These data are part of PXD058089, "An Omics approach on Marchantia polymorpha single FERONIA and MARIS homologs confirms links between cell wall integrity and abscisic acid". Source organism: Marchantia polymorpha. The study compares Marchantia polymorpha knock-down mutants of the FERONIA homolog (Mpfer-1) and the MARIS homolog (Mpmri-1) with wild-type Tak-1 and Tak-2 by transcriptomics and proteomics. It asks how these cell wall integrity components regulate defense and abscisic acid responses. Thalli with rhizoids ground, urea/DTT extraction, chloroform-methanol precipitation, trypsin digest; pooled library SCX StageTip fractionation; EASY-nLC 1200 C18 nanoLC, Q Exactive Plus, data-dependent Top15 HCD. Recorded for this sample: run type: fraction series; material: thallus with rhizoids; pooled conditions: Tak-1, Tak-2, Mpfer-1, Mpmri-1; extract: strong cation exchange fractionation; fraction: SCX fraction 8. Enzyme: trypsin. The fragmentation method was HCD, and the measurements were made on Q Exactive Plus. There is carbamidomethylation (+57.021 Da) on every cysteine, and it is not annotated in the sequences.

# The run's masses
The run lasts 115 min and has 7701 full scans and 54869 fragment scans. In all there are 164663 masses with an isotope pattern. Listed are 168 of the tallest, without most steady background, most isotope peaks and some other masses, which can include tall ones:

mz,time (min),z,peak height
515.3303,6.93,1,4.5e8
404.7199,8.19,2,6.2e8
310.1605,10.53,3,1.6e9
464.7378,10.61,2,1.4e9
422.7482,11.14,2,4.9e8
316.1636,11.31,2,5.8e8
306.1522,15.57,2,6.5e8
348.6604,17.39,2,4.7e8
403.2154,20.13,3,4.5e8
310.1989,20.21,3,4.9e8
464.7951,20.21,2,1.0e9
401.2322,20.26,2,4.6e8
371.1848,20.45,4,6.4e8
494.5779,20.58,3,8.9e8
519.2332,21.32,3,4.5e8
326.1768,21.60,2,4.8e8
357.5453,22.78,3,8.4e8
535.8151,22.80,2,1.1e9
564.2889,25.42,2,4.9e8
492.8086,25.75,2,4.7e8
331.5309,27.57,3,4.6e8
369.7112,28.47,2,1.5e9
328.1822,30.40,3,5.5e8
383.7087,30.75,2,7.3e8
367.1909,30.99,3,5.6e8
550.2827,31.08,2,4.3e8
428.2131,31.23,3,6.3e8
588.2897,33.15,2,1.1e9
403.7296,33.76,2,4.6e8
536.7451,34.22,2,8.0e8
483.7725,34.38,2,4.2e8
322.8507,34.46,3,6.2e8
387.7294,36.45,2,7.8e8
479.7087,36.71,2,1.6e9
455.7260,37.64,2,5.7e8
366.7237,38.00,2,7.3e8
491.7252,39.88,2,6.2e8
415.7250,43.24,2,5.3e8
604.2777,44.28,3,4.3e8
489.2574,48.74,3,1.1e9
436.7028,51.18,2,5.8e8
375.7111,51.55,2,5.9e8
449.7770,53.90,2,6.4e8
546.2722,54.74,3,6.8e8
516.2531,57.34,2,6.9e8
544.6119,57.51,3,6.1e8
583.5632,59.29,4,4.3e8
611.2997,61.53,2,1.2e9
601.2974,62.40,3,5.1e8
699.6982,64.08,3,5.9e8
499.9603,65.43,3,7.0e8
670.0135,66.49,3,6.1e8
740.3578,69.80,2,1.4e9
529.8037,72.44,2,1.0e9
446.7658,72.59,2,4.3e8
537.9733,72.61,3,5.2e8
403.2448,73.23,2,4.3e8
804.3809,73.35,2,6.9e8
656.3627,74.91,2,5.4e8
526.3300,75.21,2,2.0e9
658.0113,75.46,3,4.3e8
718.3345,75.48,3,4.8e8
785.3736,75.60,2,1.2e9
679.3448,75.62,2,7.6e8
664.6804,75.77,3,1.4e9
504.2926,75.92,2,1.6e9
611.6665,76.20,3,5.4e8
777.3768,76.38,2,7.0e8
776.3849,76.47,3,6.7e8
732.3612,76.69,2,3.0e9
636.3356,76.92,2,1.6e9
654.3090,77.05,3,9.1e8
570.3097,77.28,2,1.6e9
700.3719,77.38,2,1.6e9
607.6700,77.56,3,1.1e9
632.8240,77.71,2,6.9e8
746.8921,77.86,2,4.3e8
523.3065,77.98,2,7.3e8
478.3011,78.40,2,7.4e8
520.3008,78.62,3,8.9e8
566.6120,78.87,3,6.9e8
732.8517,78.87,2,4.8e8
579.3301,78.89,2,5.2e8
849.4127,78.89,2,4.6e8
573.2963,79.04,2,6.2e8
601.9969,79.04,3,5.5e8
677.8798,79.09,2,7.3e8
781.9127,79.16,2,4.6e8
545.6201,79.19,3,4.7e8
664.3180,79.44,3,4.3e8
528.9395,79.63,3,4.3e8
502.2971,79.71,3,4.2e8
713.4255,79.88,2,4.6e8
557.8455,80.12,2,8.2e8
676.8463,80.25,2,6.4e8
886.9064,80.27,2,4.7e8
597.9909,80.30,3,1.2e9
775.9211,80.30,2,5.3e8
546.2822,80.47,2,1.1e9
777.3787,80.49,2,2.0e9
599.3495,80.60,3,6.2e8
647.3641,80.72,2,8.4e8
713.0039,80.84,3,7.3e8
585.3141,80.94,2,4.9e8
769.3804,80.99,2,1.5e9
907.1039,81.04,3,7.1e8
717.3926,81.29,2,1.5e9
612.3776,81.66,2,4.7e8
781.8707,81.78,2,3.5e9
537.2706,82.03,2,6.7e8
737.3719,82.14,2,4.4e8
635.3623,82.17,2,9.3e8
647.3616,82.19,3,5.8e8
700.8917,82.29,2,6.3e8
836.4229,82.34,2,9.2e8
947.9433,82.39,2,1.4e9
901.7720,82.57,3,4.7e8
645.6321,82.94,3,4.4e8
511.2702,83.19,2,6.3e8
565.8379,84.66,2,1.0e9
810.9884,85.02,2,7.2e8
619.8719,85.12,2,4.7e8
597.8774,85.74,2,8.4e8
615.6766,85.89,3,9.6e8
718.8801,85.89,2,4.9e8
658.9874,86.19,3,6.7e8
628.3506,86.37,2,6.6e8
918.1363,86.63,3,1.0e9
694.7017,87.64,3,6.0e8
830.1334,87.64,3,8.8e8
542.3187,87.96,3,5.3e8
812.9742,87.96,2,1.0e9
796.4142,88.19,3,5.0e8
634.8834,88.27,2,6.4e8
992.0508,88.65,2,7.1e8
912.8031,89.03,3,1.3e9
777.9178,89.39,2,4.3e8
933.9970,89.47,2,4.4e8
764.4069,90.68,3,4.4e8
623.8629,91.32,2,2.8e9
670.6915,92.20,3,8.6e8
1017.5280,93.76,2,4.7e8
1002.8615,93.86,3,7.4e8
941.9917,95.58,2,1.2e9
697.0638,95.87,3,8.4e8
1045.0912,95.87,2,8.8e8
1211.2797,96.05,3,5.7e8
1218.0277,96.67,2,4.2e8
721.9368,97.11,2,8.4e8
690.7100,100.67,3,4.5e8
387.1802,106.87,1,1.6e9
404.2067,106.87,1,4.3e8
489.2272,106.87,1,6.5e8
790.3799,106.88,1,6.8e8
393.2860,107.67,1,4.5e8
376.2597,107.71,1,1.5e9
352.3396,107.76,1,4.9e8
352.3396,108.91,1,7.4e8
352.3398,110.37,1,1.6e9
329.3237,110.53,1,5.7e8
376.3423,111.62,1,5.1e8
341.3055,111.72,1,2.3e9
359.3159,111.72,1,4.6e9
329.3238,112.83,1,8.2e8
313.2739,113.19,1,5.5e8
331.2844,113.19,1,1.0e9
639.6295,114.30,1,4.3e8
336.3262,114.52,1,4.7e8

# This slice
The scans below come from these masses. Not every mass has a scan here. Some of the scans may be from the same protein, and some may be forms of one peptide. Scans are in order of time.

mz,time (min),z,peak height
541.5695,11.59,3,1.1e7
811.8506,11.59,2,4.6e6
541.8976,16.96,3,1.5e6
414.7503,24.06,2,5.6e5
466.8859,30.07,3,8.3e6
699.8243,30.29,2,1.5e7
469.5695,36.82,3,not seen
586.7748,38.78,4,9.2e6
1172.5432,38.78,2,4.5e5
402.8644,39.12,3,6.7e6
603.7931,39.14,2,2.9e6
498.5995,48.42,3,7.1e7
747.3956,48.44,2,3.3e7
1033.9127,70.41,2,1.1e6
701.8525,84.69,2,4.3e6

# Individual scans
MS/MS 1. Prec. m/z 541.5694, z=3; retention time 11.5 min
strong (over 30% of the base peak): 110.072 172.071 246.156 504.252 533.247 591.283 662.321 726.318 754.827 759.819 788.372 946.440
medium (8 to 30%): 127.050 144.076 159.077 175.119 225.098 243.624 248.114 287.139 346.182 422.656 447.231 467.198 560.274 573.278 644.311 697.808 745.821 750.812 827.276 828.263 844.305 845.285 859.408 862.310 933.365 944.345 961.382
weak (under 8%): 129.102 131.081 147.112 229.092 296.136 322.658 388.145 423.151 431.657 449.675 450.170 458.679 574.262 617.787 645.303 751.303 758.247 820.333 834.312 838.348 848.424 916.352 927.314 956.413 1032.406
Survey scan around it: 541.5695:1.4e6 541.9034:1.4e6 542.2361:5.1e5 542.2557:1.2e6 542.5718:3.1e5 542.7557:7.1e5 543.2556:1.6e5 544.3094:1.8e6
Fragment assignments: int(AS-CO) = 131.081; a2 = 144.076; int(AS) = 159.077; b2 = 172.071; y1 = 175.119; b3 = 229.092; y5-H2O^2 = 243.624; y6-H2O^2 = 287.139; y7-H2O^2 = 322.658; y3 = 346.182; b7^2 = 388.145; b8-H2O^2 = 422.656; b8-NH3^2 = 423.151; b8^2 = 431.657; y4 = 447.231; y5 = 504.252; y11^2 = 560.274; y6-H2O = 573.278; y6-NH3 = 574.262; y6 = 591.283; y12^2 = 617.787; y7-H2O = 644.311; y7 = 662.321; y13^2 = 697.808; y14^2 = 726.318; y15-H2O^2 = 745.821; y15^2 = 754.827; b7-NH3 = 758.247; a8 = 834.312; b8-H2O = 844.305; b8-NH3 = 845.285; y9 = 848.424; b8 = 862.310; b9-NH3 = 944.345; b9 = 961.382; b10 = 1032.406
Leading candidate: NGGCDRDSVASGTGNR 99%
Probably mixed in: HSAPVCADAR, 2+, precursor 542.25. Ions: b2 = 225.098; y2 = 246.156; b3 = 296.136; y7 = 788.372; b8 = 838.348; y8 = 859.408; y9 = 946.440

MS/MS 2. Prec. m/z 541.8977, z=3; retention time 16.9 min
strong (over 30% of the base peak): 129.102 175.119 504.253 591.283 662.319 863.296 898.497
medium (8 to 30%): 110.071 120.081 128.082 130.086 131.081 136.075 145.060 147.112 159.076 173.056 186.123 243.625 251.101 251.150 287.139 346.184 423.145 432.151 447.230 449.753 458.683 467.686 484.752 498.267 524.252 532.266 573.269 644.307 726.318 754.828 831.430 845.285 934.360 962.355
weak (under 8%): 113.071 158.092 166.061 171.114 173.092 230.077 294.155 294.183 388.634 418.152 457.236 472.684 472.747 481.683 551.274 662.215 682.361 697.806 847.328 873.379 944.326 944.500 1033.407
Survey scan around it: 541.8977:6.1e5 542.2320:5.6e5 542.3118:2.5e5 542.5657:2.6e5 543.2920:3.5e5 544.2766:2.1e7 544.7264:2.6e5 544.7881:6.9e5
Compared with scan 1, this peptide measures about 0.98 Da heavier. Recurring here: that scan's y3, y4, y5, y6, y7, y13^2, y14^2 and y15^2. Shifted by that mass, divided by the ion's charge: scan 1's b2 to 173.056, b3 to 230.077, b7^2 to 388.634, b8 to 863.296, b8^2 to 432.151.
Fragment assignments: int(AS-CO) = 131.081; a2 = 145.060; y1-NH3 = 158.092; int(AS) = 159.076; int(VA) = 171.114; b2 = 173.056; y1 = 175.119; b3 = 230.077; y5-H2O^2 = 243.625; y6-H2O^2 = 287.139; y3 = 346.184; b7^2 = 388.634; b8-H2O^2 = 423.145; b8^2 = 432.151; y4 = 447.230; b9-H2O^2 = 472.684; b9^2 = 481.683; y5 = 504.253; y11-H2O^2 = 551.274; y6-H2O = 573.269; y6 = 591.283; y7-H2O = 644.307; y7 = 662.319; y13^2 = 697.806; y14^2 = 726.318; y15^2 = 754.828; b8-H2O = 845.285; b8 = 863.296; b9 = 962.355; b10 = 1033.407
Leading candidate: N[+0.9840]GGCDRDSVASGTGNR 99%

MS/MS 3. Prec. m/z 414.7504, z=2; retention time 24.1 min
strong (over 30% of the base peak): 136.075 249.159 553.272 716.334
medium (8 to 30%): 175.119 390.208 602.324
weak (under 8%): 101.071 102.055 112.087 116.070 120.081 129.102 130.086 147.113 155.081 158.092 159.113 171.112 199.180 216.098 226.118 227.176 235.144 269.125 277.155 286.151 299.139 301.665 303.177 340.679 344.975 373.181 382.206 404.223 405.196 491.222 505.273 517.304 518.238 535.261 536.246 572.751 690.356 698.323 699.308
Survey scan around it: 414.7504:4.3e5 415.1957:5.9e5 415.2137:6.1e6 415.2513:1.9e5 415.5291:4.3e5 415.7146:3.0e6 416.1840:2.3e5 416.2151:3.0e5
Fragment assignments: Imm-Q = 101.071; Imm-R-NH3 = 112.087; y1-NH3 = 158.092; y1 = 175.119; a2 = 199.180; b2 = 227.176; y2-NH3 = 286.151; y5^2 = 301.665; y2 = 303.177; y3 = 404.223; y4 = 505.273; y5 = 602.324
Leading candidate: IIPTTQR 90%

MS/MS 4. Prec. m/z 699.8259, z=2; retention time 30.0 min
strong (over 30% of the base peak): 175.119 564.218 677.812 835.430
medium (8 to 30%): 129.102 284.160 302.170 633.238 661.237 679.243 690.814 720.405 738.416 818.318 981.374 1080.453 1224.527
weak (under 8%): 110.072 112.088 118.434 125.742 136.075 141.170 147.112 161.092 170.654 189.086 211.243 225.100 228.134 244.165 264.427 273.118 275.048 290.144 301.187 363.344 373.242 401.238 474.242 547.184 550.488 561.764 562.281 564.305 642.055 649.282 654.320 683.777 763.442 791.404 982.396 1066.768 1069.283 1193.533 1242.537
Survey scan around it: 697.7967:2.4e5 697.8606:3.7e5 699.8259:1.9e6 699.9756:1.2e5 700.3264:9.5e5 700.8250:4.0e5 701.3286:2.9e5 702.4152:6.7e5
Fragment assignments: Imm-R-NH3 = 112.088; Imm-Y = 136.075; a2 = 161.092; y1 = 175.119; b2 = 189.086; y2-NH3 = 273.118; b3-H2O = 284.160; y2 = 290.144; b3 = 302.170; a4 = 373.242; b4 = 401.238; y5 = 564.218; b5 = 564.305; y6-H2O = 661.237; y6 = 679.243; parent-H2O^2 = 690.814; b6 = 720.405; y7-NH3 = 818.318; b7 = 835.430; y8-NH3 = 981.374; y9-NH3 = 1080.453; y10-NH3 = 1193.533; b11 = 1224.527
Leading candidate: TSLVYRN[+0.9840]GGCDR 99%

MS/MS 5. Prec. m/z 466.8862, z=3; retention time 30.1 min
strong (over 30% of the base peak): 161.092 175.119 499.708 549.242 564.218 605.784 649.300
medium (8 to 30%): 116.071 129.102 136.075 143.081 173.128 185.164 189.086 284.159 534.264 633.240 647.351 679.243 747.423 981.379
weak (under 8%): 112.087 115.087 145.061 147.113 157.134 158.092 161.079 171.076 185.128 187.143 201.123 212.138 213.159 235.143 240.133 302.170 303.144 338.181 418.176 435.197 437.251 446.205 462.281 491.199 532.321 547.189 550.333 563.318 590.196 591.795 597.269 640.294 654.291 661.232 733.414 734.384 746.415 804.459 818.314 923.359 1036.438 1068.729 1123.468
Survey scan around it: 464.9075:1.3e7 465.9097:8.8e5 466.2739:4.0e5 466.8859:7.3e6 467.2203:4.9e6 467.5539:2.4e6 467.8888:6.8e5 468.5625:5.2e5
Same neutral mass as scan 4, in a different charge state and at about the same time. Shared peaks include that scan's b2, b3, y1, y5 and y6.
Fragment assignments: Imm-R-NH3 = 112.087; Imm-Y = 136.075; y1-NH3 = 158.092; a2 = 161.092; b2-H2O = 171.076; int(SL-CO) = 173.128; y1 = 175.119; int(LV-CO) = 185.164; b2 = 189.086; int(SL) = 201.123; int(LV) = 213.159; b3-H2O = 284.159; b3 = 302.170; y7^2 = 418.176; int(YRN[+0.9840]) = 435.197; y8-NH3^2 = 491.199; y8^2 = 499.708; int(LVYR) = 532.321; int(VYRN[+0.9840]) = 534.264; y5-NH3 = 547.189; y9^2 = 549.242; y5 = 564.218; y10-NH3^2 = 597.269; y10^2 = 605.784; y11-H2O^2 = 640.294; y11^2 = 649.300; y6-H2O = 661.232; y6 = 679.243; y7-NH3 = 818.314; y8-NH3 = 981.379
Leading candidate: TSLVYRN[+0.9840]GGCDR 99%

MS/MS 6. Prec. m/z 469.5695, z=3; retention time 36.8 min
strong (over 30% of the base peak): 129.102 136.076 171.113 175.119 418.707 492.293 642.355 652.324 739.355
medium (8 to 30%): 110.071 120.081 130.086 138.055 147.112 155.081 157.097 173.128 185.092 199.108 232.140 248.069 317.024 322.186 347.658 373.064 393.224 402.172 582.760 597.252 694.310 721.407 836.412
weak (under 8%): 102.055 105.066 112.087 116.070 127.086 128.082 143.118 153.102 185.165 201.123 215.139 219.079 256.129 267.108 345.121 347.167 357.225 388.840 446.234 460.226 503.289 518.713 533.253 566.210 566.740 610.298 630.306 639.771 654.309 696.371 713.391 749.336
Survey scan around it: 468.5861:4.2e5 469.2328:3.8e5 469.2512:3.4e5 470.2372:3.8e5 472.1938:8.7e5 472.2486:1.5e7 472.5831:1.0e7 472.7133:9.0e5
Fragment assignments: Imm-R-NH3 = 112.087; y2-NH3^2 = 116.070; y1-H2O = 129.102; y1-NH3 = 130.086; y1 = 147.112; y6^2 = 347.658; b3 = 357.225; y5-CH4SO = 533.253; y5 = 597.252; y6-CH4SO = 630.306; b6 = 642.355; y6 = 694.310; b7-NH3 = 696.371; b7 = 713.391
Leading candidate: RSLLGDAPSDM[+15.9949]TK 80%
Probably mixed in: TPSCVAFR, 2+, precursor 469.23. Ions: y1 = 175.119; b2 = 199.108; y2 = 322.186; y3 = 393.224; y4 = 492.293; y5 = 652.324; y6 = 739.355

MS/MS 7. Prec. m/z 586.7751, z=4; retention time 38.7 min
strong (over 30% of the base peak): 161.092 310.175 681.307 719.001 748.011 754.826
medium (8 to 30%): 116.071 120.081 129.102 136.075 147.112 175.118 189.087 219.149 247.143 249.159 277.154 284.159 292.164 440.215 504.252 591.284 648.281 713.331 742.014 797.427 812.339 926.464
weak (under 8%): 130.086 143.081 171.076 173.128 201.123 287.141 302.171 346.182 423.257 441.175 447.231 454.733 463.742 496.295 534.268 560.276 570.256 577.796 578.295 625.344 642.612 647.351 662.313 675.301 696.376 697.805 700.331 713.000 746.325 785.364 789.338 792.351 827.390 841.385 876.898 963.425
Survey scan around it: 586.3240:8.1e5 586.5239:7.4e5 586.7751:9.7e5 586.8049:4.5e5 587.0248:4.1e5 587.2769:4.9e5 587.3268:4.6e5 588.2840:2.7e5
Fragment assignments: Imm-Y = 136.075; a2 = 161.092; b2-H2O = 171.076; int(SL-CO) = 173.128; y1 = 175.118; b2 = 189.087; int(SL) = 201.123; b3-H2O = 284.159; y6-H2O^2 = 287.141; b3 = 302.171; y3 = 346.182; y4 = 447.231; y5 = 504.252; int(VYRN[+0.9840]) = 534.268; y11^2 = 560.276; y6 = 591.284; y18^3 = 648.281; y7 = 662.313; y19^3 = 681.307; y13^2 = 697.805; y20^3 = 719.001; y21^3 = 748.011; y15^2 = 754.826; y16^2 = 812.339; b15^2 = 841.385; b16^2 = 876.898
Leading candidate: TSLVYRN[+0.9840]GGCDRDSVASGTGNR via the M+1 peak 90%

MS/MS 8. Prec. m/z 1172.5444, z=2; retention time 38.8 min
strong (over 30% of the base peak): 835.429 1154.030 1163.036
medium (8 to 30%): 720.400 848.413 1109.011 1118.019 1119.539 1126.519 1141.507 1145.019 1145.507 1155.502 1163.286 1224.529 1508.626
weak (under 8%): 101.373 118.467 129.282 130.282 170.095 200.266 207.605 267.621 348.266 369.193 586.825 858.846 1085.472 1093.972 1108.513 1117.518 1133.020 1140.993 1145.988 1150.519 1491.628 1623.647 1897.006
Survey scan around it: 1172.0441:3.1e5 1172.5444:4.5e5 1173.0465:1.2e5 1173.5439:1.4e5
Fragment assignments: b6 = 720.400; b7 = 835.429; y9 = 848.413; y11 = 1119.539; parent-H2O^2 = 1163.036; b11 = 1224.529; y15-NH3 = 1491.628; y15 = 1508.626; y16 = 1623.647
Leading candidate: TSLVYRN[+0.9840]GGCDRDSVASGTGNR via the M+1 peak 60%

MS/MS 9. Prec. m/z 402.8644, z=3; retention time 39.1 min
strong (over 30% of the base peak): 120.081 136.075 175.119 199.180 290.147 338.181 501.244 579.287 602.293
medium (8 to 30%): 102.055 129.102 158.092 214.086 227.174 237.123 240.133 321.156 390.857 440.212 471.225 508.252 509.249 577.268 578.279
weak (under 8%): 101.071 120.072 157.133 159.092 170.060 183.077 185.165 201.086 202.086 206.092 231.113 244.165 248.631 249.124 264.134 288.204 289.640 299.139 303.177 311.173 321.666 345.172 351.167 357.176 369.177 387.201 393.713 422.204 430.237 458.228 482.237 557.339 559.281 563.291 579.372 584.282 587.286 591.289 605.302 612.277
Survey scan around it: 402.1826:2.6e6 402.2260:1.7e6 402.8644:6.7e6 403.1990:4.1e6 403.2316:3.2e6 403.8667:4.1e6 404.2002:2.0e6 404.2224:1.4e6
Fragment assignments: a1 = 102.055; Imm-F = 120.081; Imm-Y = 136.075; y1-NH3 = 158.092; y1 = 175.119; int(EA-H2O) = 183.077; int(EA) = 201.086; int(FT-H2O) = 231.113; b2-H2O = 240.133; int(FT) = 249.124; y2-NH3 = 321.156; y2 = 338.181; b3-H2O = 369.177; b4-H2O = 440.212; b4 = 458.228; y3 = 501.244; y4-H2O = 584.282; b5-H2O = 587.286; y4 = 602.293
Leading candidate: EKEAFTYYR 99%

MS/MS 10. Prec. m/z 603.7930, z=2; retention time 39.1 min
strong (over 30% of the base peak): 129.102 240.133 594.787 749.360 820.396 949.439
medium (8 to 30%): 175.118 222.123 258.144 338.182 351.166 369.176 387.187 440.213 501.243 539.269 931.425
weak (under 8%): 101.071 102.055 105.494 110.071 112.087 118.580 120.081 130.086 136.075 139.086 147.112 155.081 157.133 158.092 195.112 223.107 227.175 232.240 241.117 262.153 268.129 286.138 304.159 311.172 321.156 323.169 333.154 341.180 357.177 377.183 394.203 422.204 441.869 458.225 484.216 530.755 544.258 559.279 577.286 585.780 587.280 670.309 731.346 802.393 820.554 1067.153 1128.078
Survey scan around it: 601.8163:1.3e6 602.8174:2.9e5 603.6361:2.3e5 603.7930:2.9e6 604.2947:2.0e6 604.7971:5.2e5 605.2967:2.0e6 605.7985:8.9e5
Same neutral mass as scan 9, in a different charge state and at about the same time. Shared peaks include that scan's b4, y1, y2 and y3.
Fragment assignments: a1 = 102.055; Imm-R-NH3 = 112.087; Imm-F = 120.081; Imm-Y = 136.075; y1-NH3 = 158.092; y1 = 175.118; b2-H2O = 240.133; b2-NH3 = 241.117; b2 = 258.144; y2-NH3 = 321.156; y2 = 338.182; b3-H2O = 369.176; b3 = 387.187; b4-H2O = 440.213; b4 = 458.225; y3-NH3 = 484.216; y3 = 501.243; y8-NH3^2 = 530.755; y8^2 = 539.269; b5-H2O = 587.280; parent-H2O^2 = 594.787; y5-H2O = 731.346; y5 = 749.360; y6-H2O = 802.393; y6 = 820.396; y7-H2O = 931.425; y7 = 949.439
Leading candidate: EKEAFTYYR 99%

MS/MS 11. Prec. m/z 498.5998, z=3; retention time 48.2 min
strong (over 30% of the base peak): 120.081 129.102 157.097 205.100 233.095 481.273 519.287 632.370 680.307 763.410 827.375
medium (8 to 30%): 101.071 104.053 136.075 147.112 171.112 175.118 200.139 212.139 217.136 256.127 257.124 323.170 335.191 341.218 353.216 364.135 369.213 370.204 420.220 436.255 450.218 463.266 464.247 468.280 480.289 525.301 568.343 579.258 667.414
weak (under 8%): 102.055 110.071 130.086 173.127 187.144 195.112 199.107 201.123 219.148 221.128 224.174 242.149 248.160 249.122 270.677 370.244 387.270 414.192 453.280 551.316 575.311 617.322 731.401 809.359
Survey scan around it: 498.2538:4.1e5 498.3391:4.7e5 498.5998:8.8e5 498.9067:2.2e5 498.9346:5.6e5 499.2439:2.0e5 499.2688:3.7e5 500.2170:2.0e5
Fragment assignments: Imm-E = 102.055; Imm-F = 120.081; y1-H2O = 129.102; y1-NH3 = 130.086; y1 = 147.112; b2 = 200.139; y2 = 248.160; int(PTG) = 256.127; y3 = 335.191; int(PTGL) = 369.213; y7^2 = 414.192; y4 = 450.218; int(PTGLV) = 468.280; b6-NH3 = 551.316; b6 = 568.343; y5 = 579.258; b7 = 667.414; y6 = 680.307; y7-H2O = 809.359; y7 = 827.375
Leading candidate: AKPTGLVFTEDSTK 99%

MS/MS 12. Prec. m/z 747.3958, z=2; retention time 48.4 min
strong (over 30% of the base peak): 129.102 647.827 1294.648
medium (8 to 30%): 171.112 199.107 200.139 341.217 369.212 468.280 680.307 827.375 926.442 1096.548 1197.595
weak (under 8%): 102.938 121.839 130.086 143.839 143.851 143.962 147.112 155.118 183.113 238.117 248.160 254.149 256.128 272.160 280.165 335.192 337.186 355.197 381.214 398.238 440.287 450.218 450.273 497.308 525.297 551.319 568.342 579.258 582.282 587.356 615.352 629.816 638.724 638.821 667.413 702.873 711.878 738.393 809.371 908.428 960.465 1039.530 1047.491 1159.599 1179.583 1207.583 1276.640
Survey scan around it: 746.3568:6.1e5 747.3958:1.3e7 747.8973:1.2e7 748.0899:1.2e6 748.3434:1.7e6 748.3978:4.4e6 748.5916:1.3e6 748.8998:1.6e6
Same neutral mass as scan 11, at another charge and at about the same time. Shared peaks include that scan's b7, y1, y2, y3, y4, y5, y6 and y7.
Fragment assignments: y1-H2O = 129.102; y1-NH3 = 130.086; y1 = 147.112; int(GL) = 171.112; b2-NH3 = 183.113; int(PT) = 199.107; b2 = 200.139; int(PTG-H2O) = 238.117; y2 = 248.160; int(TGL-H2O) = 254.149; int(PTG) = 256.128; int(TGL) = 272.160; b3-NH3 = 280.165; y3 = 335.192; int(PTGL) = 369.212; b4-NH3 = 381.214; b4 = 398.238; y4 = 450.218; int(PTGLV) = 468.280; b6-NH3 = 551.319; b6 = 568.342; y5 = 579.258; int(PTGLVF) = 615.352; y12-H2O^2 = 638.821; y12^2 = 647.827; b7 = 667.413; y6 = 680.307; y13-H2O^2 = 702.873; y13^2 = 711.878; parent-H2O^2 = 738.393; y7-H2O = 809.371; y7 = 827.375; y8-H2O = 908.428; y8 = 926.442; y9 = 1039.530; y10 = 1096.548; b11 = 1159.599; y11-H2O = 1179.583; y11 = 1197.595; y12-H2O = 1276.640; y12 = 1294.648
Leading candidate: AKPTGLVFTEDSTK 99%

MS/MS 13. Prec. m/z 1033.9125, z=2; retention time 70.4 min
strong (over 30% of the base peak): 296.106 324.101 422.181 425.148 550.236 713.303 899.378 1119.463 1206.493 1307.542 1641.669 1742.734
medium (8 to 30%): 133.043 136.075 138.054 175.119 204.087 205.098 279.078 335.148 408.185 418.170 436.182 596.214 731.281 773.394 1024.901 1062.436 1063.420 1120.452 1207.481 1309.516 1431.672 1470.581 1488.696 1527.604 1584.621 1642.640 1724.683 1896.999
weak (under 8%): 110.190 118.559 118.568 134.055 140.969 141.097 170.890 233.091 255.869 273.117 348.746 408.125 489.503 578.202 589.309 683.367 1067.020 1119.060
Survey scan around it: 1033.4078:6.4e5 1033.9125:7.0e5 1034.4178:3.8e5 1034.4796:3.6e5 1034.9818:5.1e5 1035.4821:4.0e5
Fragment assignments: a1 = 133.043; Imm-Y = 136.075; y1 = 175.119; int(TGGG) = 273.117; a2 = 296.106; b2 = 324.101; y2 = 335.148; y3 = 422.181; b3 = 425.148; y4 = 550.236; b6-H2O = 578.202; b6 = 596.214; y5 = 713.303; y6 = 899.378; parent-NH3^2 = 1024.901; y7 = 1062.436; y8 = 1119.463; y9 = 1206.493; y10 = 1307.542; y14 = 1641.669; y15 = 1742.734
Leading candidate: CYTGGGYTSGYWYQSCR via the M+1 peak 99%

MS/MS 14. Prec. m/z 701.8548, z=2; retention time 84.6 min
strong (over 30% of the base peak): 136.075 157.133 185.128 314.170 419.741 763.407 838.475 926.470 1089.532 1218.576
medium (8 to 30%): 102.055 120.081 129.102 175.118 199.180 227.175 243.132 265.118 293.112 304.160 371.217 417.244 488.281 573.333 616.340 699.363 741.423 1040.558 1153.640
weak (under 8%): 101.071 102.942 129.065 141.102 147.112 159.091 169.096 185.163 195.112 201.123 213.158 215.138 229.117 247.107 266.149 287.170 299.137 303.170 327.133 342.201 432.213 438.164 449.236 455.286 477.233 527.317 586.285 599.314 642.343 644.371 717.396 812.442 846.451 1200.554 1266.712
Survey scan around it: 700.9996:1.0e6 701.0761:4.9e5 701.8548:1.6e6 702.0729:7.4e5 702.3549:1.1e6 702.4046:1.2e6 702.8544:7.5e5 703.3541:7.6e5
Fragment assignments: Imm-Q = 101.071; Imm-E = 102.055; Imm-F = 120.081; Imm-Y = 136.075; a2 = 157.133; y1 = 175.118; b2 = 185.128; int(LE-CO) = 215.138; int(LE) = 243.132; int(EY-CO) = 265.118; int(EY) = 293.112; int(YY-CO) = 299.137; y2 = 304.160; b3 = 314.170; int(YY) = 327.133; y3 = 417.244; a4 = 449.236; b4 = 477.233; y4 = 488.281; y5-NH3 = 599.314; y5 = 616.340; y6 = 763.407; y7 = 926.470; y8 = 1089.532; y9-H2O = 1200.554; y9 = 1218.576
Leading candidate: ALEYYFQALER 99%
Probably mixed in: ILVELGDKGDLIPPAPSLTR, 3+, precursor 702.07. Ions: b2 = 227.175; b4 = 455.286; y5 = 573.333; y6 = 644.371; y7 = 741.423; y8 = 838.475; b10 = 1040.558; b11 = 1153.640

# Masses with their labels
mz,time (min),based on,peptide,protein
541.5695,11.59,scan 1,NGGCDRDSVASGTGNR,Uncharacterized protein (A0A176VRI4)
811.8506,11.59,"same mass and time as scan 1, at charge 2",NGGCDRDSVASGTGNR,Uncharacterized protein (A0A176VRI4)
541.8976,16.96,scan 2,N[+0.9840]GGCDRDSVASGTGNR,Uncharacterized protein (A0A176VRI4)
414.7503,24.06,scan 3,IIPTTQR,ycf3
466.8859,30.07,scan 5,TSLVYRN[+0.9840]GGCDR,Uncharacterized protein (A0A176VRI4)
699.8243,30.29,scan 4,TSLVYRN[+0.9840]GGCDR,Uncharacterized protein (A0A176VRI4)
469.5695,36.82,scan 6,RSLLGDAPSDM[+15.9949]TK (uncertain),"Uncharacterized protein (A0A176VRI4), if the peptide is right"
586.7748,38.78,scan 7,TSLVYRN[+0.9840]GGCDRDSVASGTGNR via the M+1 peak,Uncharacterized protein (A0A176VRI4)
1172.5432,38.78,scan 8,TSLVYRN[+0.9840]GGCDRDSVASGTGNR via the M+1 peak (uncertain),"Uncharacterized protein (A0A176VRI4), if the peptide is right"
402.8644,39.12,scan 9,EKEAFTYYR,ycf3
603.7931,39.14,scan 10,EKEAFTYYR,ycf3
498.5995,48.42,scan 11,AKPTGLVFTEDSTK,Uncharacterized protein (A0A176VRI4)
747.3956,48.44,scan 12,AKPTGLVFTEDSTK,Uncharacterized protein (A0A176VRI4)
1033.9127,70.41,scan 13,CYTGGGYTSGYWYQSCR via the M+1 peak,Uncharacterized protein (A0A176VRI4)
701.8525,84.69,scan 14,ALEYYFQALER,ycf3

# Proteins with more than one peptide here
- Scans 1, 2, 4, 5, 7, 11, 12 and 13: 5 peptides of Uncharacterized protein (AXG93_2193s1040, A0A176VRI4). These scans cover residues 72-110 and 129-142 of its 322 residues. Scans 6 and 8 may belong here too.
- Scans 3, 9, 10 and 14: 3 peptides of Photosystem I assembly protein Ycf3 (ycf3, P12202). These scans cover residues 25-40 and 91-101 of its 167 residues.